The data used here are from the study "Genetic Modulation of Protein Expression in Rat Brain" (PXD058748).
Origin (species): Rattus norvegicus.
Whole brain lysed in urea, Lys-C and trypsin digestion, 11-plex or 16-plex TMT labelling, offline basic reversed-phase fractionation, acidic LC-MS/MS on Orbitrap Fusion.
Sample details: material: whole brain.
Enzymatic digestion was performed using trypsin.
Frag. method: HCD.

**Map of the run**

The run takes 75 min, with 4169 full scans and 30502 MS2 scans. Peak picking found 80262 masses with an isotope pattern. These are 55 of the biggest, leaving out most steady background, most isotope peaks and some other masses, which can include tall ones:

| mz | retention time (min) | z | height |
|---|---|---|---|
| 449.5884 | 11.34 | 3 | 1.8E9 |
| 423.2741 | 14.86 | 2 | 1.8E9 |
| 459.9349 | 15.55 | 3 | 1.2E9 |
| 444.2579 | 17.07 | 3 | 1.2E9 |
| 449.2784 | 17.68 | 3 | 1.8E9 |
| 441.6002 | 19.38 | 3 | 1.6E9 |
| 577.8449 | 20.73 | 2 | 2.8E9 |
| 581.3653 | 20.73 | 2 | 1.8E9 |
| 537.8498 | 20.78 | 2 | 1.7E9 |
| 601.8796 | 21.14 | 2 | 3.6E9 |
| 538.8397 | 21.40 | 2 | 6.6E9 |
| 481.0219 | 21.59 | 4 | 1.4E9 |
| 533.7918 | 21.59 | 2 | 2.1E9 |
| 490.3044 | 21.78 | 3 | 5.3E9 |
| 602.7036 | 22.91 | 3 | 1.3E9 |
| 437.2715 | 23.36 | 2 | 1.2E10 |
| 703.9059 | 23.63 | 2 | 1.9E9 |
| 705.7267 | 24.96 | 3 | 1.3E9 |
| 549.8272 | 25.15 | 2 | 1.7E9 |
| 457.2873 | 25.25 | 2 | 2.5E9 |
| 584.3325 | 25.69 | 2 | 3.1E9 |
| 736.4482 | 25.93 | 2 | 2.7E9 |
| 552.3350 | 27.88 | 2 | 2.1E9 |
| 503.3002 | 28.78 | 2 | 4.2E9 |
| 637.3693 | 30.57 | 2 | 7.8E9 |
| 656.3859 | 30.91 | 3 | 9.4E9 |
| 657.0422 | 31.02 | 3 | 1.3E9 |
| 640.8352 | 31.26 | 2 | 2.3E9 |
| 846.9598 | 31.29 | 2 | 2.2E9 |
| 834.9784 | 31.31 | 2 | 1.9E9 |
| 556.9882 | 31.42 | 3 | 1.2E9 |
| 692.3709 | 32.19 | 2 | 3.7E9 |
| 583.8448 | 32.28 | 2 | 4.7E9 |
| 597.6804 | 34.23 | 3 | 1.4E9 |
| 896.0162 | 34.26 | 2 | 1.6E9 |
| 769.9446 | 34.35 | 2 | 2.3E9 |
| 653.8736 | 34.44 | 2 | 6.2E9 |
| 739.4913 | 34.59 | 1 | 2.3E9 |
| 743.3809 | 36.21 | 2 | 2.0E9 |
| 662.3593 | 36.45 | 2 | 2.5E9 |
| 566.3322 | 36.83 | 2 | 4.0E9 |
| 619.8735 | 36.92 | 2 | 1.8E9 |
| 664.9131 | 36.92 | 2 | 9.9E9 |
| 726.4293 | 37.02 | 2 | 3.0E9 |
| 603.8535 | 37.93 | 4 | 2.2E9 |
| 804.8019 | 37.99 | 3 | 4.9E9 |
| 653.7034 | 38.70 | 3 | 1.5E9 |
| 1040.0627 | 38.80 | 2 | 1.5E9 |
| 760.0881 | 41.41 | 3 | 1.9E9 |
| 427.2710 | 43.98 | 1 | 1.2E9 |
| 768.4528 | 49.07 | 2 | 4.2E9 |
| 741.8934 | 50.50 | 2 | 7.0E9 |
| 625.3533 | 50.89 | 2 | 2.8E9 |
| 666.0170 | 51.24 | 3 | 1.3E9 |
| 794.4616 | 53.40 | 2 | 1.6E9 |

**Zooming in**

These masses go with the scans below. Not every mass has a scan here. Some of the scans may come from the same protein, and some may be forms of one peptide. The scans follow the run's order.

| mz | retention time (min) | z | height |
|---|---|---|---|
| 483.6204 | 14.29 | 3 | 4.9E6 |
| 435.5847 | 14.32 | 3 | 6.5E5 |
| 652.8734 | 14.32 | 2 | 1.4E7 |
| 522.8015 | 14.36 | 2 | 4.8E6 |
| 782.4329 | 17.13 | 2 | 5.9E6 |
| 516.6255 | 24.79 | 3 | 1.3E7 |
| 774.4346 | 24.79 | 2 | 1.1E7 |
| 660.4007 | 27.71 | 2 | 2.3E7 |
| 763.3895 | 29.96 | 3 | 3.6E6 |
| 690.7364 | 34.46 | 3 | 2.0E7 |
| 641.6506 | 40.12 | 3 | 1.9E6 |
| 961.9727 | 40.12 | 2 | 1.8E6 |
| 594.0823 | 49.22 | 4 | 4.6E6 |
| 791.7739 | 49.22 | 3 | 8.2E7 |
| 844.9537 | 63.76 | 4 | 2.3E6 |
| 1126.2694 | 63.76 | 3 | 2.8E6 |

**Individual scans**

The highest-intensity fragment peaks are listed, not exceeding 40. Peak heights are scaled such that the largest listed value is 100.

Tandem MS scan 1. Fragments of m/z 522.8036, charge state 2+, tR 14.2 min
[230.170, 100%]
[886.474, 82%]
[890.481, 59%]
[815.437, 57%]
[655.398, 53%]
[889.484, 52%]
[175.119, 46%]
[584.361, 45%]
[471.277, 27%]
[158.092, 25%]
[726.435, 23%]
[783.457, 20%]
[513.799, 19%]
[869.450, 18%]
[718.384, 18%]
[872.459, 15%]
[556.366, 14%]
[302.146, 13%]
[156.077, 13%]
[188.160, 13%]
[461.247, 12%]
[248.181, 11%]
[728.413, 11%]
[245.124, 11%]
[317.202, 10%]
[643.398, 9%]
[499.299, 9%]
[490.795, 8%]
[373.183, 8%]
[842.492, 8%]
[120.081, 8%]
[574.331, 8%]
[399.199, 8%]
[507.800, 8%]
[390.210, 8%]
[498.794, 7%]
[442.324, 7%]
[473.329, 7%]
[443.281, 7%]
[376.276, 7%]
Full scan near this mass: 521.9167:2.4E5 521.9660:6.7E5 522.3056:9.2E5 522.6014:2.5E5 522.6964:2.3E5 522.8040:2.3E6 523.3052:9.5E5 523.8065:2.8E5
Best candidate: (+229.16)-PGSLAAGSR
How sure: strong
Explained peaks: 230.17 cleaved tag | 655.40 b5 | 175.12 y1 | 584.36 b4 | 471.28 b3 | 158.09 y1-NH3 | 726.44 b6 | 783.46 b7 | 513.80 precursor-H2O^2+ | 718.38 y8 | 556.37 a4 | 302.15 y3-NH3 | 461.25 y5 | 245.12 y2-NH3 | 373.18 y4-NH3 | 574.33 y6 | 390.21 y4 | 443.28 a3

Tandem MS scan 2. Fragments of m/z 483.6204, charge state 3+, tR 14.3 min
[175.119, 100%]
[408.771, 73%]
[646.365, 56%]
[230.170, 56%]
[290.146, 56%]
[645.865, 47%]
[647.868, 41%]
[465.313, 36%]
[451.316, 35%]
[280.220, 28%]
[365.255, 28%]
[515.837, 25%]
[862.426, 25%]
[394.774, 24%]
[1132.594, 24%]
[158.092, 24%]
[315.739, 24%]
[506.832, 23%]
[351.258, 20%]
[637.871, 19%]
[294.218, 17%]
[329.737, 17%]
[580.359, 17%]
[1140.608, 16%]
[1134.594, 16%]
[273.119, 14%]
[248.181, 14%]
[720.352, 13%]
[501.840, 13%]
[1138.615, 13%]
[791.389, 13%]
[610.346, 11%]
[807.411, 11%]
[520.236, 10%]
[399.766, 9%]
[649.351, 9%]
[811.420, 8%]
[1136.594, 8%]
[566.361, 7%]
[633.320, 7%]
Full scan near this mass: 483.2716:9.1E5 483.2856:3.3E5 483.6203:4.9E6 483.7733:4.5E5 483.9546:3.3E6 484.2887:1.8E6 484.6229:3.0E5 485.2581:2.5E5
Best candidate: (+229.16)-K(+229.16)AASLTEDR
How sure: very strong
Source protein: Eukaryotic translation initiation factor 4 gamma 1 (Eif4g1, D3ZU13)
Explained peaks: 175.12 y1 | 408.77 b4^2+ | 230.17 cleaved tag | 290.15 y2 | 465.31 b5^2+ | 365.26 b3^2+ | 515.84 b6^2+ | 862.43 y8 | 158.09 y1-NH3 | 506.83 b6-H2O^2+ | 637.87 b8^2+ | 294.22 b1^2+ | 329.74 b2^2+ | 580.36 b7^2+ | 273.12 y2-NH3 | 720.35 y6 | 791.39 y7 | 520.24 y4 | 399.77 b4-H2O^2+ | 633.32 y5

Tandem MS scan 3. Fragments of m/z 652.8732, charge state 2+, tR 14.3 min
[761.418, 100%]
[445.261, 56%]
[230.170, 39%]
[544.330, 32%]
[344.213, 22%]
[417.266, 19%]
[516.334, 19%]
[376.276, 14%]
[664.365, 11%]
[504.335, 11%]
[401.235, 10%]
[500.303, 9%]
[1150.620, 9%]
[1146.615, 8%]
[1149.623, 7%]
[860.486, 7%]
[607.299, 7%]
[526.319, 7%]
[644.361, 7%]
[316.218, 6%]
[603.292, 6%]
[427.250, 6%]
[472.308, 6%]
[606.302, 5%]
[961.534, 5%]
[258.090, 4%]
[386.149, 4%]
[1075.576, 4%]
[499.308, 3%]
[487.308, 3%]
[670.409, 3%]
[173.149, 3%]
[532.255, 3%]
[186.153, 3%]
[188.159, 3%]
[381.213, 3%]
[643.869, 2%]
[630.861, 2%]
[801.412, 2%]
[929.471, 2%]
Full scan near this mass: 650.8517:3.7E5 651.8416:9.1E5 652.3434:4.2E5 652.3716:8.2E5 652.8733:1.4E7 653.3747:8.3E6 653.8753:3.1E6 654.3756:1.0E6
Best candidate: (+229.16)-NTVPC(+57.02)QK(+229.16)
How sure: very strong
Source protein: Glutamate receptor ionotropic, NMDA 2B (Grin2b, Q00960)
Explained peaks: 761.42 y4 | 445.26 b2 | 230.17 cleaved tag | 544.33 b3 | 344.21 b1 | 417.27 a2 | 516.33 a3 | 376.28 y1 | 664.37 y3 | 504.34 y2 | 860.49 y5 | 526.32 b3-H2O | 644.36 precursor-NH3^2+ | 316.22 a1 | 427.25 b2-H2O | 961.53 y6 | 258.09 PC(+57.02) internal | 386.15 PC(+57.02)Q internal | 487.31 y2-NH3 | 381.21 y4^2+ | 643.87 precursor-H2O^2+ | 801.41 b5 | 929.47 b6

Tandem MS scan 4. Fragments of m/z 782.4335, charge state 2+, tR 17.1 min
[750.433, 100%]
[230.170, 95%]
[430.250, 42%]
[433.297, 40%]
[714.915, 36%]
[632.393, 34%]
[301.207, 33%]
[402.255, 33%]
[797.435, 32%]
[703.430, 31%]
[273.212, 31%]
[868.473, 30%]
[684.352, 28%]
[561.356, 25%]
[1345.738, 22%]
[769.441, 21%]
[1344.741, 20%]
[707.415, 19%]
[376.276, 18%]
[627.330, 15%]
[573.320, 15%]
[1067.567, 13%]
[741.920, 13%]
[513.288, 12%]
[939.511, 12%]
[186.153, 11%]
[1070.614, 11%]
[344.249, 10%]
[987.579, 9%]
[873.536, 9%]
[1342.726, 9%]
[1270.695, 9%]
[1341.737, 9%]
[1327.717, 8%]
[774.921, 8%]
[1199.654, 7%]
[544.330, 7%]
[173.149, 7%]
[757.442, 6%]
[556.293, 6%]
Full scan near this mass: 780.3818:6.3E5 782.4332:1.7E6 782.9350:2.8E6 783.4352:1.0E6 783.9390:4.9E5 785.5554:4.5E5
Best candidate: (+229.16)-AEM(+15.99)NGLAAQGK(+229.16)
How sure: very strong
Source protein: Fructose-bisphosphate aldolase C (Aldoc, P09117)
Explained peaks: 750.43 precursor-CH4SO^2+ | 230.17 cleaved tag | 430.25 b2 | 433.30 y2 | 632.39 y4 | 301.21 b1 | 402.26 a2 | 797.44 b6-CH4SO | 703.43 y5 | 273.21 a1 | 868.47 b7-CH4SO | 684.35 b5-CH4SO | 561.36 y3 | 376.28 y1 | 627.33 b4-CH4SO | 1067.57 b9-CH4SO | 513.29 b3-CH4SO | 939.51 b8-CH4SO | 1070.61 y9-CH4SO | 987.58 y8 | 873.54 y7 | 1199.65 y10-CH4SO | 544.33 y3-NH3

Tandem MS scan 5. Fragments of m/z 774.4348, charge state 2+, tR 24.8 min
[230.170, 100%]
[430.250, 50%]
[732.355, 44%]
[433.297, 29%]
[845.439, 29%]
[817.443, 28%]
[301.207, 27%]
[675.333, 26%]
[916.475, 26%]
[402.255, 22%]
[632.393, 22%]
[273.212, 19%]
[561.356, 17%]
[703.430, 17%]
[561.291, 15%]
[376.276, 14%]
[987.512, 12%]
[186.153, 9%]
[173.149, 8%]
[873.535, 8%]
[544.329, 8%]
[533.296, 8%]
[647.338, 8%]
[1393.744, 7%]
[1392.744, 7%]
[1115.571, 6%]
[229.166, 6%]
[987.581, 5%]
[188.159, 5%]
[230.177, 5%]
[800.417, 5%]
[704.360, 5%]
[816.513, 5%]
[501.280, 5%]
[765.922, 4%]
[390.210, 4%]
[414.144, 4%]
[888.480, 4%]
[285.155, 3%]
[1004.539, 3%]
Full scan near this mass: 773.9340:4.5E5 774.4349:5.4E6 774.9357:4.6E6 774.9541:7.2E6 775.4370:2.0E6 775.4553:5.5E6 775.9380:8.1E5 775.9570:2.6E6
Compared with scan 4, this peptide measures about 16.00 Da lighter. The peaks in common include scan 4's b2, y1, y2, y3, y4, y5, y7 and y8.
Best candidate: (+229.16)-AEMNGLAAQGK(+229.16)
How sure: very strong
Source protein: Fructose-bisphosphate aldolase C (Aldoc, P09117)
Explained peaks: 230.17 cleaved tag | 430.25 b2 | 732.36 b5 | 433.30 y2 | 845.44 b6 | 817.44 a6 | 301.21 b1 | 675.33 b4 | 916.48 b7 | 402.26 a2 | 632.39 y4 | 273.21 a1 | 561.36 y3 | 703.43 y5 | 561.29 b3 | 376.28 y1 | 987.51 b8 | 873.54 y7 | 544.33 y3-NH3 | 533.30 a3 | 647.34 a4 | 1115.57 b9 | 987.58 y8 | 704.36 a5 | 816.51 y6 | 765.92 precursor-NH3^2+ | 888.48 a7 | 285.16 NGL internal

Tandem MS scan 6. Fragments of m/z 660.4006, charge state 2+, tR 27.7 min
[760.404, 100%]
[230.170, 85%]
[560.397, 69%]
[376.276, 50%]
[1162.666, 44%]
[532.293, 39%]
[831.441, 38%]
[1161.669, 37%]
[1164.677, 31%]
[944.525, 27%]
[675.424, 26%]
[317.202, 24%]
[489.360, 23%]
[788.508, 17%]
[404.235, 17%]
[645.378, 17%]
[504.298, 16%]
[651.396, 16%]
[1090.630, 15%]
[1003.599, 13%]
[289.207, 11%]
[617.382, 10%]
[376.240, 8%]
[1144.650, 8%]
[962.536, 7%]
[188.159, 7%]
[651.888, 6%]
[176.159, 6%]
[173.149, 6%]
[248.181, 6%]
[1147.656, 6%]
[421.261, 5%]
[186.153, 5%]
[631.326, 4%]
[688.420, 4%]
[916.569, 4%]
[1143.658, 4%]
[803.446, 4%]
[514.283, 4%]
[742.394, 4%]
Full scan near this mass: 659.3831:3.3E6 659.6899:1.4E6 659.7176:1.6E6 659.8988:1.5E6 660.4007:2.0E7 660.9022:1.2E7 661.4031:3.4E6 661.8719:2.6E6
Best candidate: (+229.16)-SSQLDALK(+229.16)
How sure: very strong
Source protein: Endoplasmic reticulum metallopeptidase 1 (Ermp1, Q6UPR8)
Explained peaks: 760.40 b5 | 230.17 cleaved tag | 560.40 y3 | 376.28 y1 | 532.29 b3 | 831.44 b6 | 944.53 b7 | 675.42 y4 | 317.20 b1 | 489.36 y2 | 788.51 y5 | 404.24 b2 | 645.38 b4 | 504.30 a3 | 651.40 precursor-H2O^2+ | 1003.60 y7 | 289.21 a1 | 617.38 a4 | 376.24 a2 | 651.89 precursor-NH3^2+ | 916.57 y6 | 803.45 a6 | 514.28 b3-H2O | 742.39 b5-H2O

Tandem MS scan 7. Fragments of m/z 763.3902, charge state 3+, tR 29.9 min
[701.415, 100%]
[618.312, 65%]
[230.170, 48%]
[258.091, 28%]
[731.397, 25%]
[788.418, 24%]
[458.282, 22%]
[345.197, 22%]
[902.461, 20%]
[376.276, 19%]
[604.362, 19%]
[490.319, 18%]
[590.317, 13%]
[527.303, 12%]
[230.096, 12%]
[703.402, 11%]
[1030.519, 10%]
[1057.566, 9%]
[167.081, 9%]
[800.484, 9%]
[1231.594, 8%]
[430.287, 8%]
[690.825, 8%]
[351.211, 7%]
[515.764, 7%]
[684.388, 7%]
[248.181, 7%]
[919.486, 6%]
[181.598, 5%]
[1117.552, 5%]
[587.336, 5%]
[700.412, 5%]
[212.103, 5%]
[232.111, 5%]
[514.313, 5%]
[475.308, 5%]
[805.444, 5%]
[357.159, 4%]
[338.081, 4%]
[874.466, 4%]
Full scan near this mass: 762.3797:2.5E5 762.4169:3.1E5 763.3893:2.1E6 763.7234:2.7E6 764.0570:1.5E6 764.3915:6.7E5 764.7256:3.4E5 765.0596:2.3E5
Best candidate: (+229.16)-DIC(+57.02)IGNQSNPC(+57.02)VPNNK(+229.16)
How sure: very strong
Source protein: Glutamate receptor ionotropic, NMDA 2B (Grin2b, Q00960)
Explained peaks: 701.42 y4 | 618.31 b3 | 230.17 cleaved tag | 258.09 PC(+57.02) internal | 731.40 b4 | 788.42 b5 | 458.28 b2 | 345.20 b1 | 902.46 b6 | 376.28 y1 | 604.36 y3 | 490.32 y2 | 590.32 a3 | 230.10 PC(+57.02)-CO internal | 703.40 a4 | 1030.52 b7 | 1057.57 y7 | 800.48 y5 | 1231.59 b9 | 430.29 a2 | 351.21 y4^2+ | 684.39 y4-NH3 | 1117.55 b8 | 587.34 y3-NH3 | 212.10 NP internal | 357.16 PC(+57.02)V internal | 874.47 a6

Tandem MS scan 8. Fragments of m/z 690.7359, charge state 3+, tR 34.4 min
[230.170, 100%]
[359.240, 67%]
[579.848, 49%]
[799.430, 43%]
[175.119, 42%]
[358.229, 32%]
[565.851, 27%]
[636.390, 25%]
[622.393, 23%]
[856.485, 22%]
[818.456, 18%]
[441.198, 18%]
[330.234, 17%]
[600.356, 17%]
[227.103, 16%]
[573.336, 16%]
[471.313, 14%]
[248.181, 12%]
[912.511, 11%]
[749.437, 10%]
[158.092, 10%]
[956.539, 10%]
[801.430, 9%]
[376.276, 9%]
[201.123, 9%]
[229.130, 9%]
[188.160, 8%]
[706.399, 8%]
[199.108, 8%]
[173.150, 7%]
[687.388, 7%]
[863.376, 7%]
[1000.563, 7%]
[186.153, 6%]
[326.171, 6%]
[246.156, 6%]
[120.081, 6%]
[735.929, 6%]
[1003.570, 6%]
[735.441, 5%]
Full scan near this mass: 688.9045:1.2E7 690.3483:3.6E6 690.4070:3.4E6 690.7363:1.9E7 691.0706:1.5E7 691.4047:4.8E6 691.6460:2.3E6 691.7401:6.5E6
Best candidate: (+229.16)-QLESNK(+229.16)IPEVDLAR
How sure: very strong
Source protein: Prosaposin (Psap, P10960)
Explained peaks: 230.17 cleaved tag | 359.24 y3 | 579.85 b6^2+ | 799.43 y7 | 175.12 y1 | 358.23 b1 | 636.39 b7^2+ | 856.49 b11^2+ | 441.20 PEVD internal | 330.23 a1 | 600.36 b3 | 227.10 PE internal | 573.34 y5 | 471.31 b2 | 912.51 y8 | 749.44 b9^2+ | 158.09 y1-NH3 | 801.43 b5 | 229.13 y2-NH3 | 199.11 PE-CO internal | 687.39 b4 | 326.17 PEV internal | 246.16 y2 | 735.93 y11^2+

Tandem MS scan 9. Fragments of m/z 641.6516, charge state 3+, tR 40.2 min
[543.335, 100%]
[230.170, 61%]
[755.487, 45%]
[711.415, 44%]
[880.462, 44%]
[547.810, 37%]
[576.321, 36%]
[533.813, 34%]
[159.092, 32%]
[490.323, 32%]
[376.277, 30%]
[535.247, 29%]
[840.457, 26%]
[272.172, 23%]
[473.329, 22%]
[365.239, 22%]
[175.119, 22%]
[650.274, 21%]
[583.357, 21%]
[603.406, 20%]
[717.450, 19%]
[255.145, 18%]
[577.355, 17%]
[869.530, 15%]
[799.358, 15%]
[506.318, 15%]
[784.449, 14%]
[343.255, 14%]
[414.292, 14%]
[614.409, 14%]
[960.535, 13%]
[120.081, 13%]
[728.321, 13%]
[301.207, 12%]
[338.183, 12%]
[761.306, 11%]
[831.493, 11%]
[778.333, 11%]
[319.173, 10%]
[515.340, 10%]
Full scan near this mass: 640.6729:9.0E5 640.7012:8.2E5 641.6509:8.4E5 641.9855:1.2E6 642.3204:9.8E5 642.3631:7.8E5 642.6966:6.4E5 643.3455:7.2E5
Best candidate: (+229.16)-YLATSDMLASSSEYR
How sure: strong
Source protein: Endoplasmic reticulum metallopeptidase 1 (Ermp1, Q6UPR8)
Explained peaks: 230.17 cleaved tag | 880.46 b6 | 365.24 a1 | 175.12 y1 | 577.36 b3 | 799.36 y7 | 506.32 b2 | 728.32 y6 | 338.18 y2

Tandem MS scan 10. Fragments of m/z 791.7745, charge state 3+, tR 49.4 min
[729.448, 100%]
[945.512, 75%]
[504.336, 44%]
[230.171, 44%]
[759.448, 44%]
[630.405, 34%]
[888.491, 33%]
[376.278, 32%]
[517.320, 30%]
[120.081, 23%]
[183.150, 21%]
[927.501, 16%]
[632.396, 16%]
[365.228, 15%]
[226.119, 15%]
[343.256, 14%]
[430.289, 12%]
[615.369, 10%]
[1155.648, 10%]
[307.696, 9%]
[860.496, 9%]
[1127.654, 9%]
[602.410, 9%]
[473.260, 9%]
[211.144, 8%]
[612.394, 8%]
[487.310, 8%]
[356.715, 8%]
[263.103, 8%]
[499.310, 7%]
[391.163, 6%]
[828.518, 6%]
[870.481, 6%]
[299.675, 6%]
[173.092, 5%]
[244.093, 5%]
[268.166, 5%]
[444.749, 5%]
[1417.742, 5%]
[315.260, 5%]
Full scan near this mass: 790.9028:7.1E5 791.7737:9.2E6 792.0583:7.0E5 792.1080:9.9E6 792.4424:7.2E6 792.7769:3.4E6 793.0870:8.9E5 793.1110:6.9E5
Best candidate: (+229.16)-LSSIEEGPLFDQVPQQK(+229.16)
How sure: very strong
Source protein: Microtubule-associated protein (Map4, A0A8I5ZRQ1)
Explained peaks: 729.45 y4 | 945.51 b7 | 504.34 y2 | 230.17 cleaved tag | 759.45 b5 | 630.41 b4 | 888.49 b6 | 376.28 y1 | 517.32 b3 | 120.08 immonium F | 183.15 PL-CO internal | 927.50 b7-H2O | 632.40 y3 | 365.23 y4^2+ | 226.12 PQ internal | 343.26 b1 | 430.29 b2 | 615.37 y3-NH3 | 1155.65 b9 | 860.50 a6 | 1127.65 a9 | 602.41 a4 | 211.14 PL internal | 612.39 b4-H2O | 487.31 y2-NH3 | 356.72 y4-NH3^2+ | 263.10 FD internal | 499.31 b3-H2O | 391.16 FDQ internal | 828.52 y5 | 870.48 b6-H2O | 244.09 DQ internal | 268.17 GPL internal | 1417.74 b11 | 315.26 a1

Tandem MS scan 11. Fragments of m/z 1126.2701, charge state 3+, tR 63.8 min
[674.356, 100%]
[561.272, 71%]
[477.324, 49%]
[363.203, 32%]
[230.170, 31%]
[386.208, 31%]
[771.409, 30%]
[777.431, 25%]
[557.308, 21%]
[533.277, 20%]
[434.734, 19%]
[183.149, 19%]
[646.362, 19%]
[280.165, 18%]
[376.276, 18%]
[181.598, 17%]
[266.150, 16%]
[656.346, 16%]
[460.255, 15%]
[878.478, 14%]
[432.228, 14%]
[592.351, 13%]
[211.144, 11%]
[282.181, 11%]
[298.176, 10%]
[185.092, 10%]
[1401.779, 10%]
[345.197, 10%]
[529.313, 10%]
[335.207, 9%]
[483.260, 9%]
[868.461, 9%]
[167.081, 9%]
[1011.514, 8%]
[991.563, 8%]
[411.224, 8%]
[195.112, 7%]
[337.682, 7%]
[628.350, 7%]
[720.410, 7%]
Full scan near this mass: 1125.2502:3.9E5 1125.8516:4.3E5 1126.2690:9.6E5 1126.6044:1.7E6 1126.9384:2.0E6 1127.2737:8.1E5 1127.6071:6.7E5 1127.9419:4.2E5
Best candidate: (+229.16)-DSELPPPPPAPSLVSFDPLAELTGQDTK(+229.16)
How sure: very strong
Source protein: TNFAIP3-interacting protein 1 (Tnip1, A6HEJ9)
Explained peaks: 674.36 b4 | 561.27 b3 | 477.32 y2 | 363.20 PPPA internal | 230.17 cleaved tag | 771.41 b5 | 777.43 y5 | 557.31 PPPPPA internal | 533.28 a3 | 183.15 LP-CO internal | 646.36 a4 | 280.17 PSL-H2O internal | 376.28 y1 | 266.15 PPA internal | 656.35 b4-H2O | 460.26 PPPPA internal | 878.48 y6 | 432.23 b2 | 592.35 y3 | 211.14 LP internal | 282.18 PLA internal | 298.18 PSL internal | 185.09 PS internal | 1401.78 y11 | 345.20 b1 | 868.46 b6 | 167.08 PS-H2O internal | 991.56 y7 | 411.22 PLAE internal | 195.11 PP internal | 720.41 y4

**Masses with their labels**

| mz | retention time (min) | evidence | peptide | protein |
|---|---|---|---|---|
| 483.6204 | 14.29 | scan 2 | (+229.16)-K(+229.16)AASLTEDR | Eif4g1 |
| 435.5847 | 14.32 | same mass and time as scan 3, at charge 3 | (+229.16)-NTVPC(+57.02)QK(+229.16) | Grin2b |
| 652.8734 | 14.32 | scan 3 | (+229.16)-NTVPC(+57.02)QK(+229.16) | Grin2b |
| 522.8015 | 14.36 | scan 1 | (+229.16)-PGSLAAGSR | - |
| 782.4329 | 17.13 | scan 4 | (+229.16)-AEM(+15.99)NGLAAQGK(+229.16) | Aldoc |
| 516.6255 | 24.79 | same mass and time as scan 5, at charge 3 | (+229.16)-AEMNGLAAQGK(+229.16) | Aldoc |
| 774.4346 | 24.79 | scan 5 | (+229.16)-AEMNGLAAQGK(+229.16) | Aldoc |
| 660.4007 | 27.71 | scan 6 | (+229.16)-SSQLDALK(+229.16) | Ermp1 |
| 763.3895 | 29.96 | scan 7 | (+229.16)-DIC(+57.02)IGNQSNPC(+57.02)VPNNK(+229.16) | Grin2b |
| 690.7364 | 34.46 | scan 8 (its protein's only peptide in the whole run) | (+229.16)-QLESNK(+229.16)IPEVDLAR | Psap (rests on one peptide) |
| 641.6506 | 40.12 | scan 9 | (+229.16)-YLATSDMLASSSEYR | Ermp1 |
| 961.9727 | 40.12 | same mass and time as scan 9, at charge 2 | (+229.16)-YLATSDMLASSSEYR | Ermp1 |
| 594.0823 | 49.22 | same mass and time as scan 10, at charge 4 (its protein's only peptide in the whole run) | (+229.16)-LSSIEEGPLFDQVPQQK(+229.16) | Map4 (rests on one peptide) |
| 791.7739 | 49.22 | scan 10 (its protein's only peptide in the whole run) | (+229.16)-LSSIEEGPLFDQVPQQK(+229.16) | Map4 (rests on one peptide) |
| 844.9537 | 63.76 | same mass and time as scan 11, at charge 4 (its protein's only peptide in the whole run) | (+229.16)-DSELPPPPPAPSLVSFDPLAELTGQDTK(+229.16) | Tnip1 (rests on one peptide) |
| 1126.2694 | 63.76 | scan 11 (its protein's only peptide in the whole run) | (+229.16)-DSELPPPPPAPSLVSFDPLAELTGQDTK(+229.16) | Tnip1 (rests on one peptide) |

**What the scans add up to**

- Scans 3 and 7: 2 peptides of Glutamate receptor ionotropic, NMDA 2B (Grin2b, Q00960). These scans cover residues 432-438 and 1443-1458 of its 1482 residues.
- Scans 6 and 9: 2 peptides of Endoplasmic reticulum metallopeptidase 1 (Ermp1, Q6UPR8). These scans cover residues 375-389 and 870-877 of its 898 residues.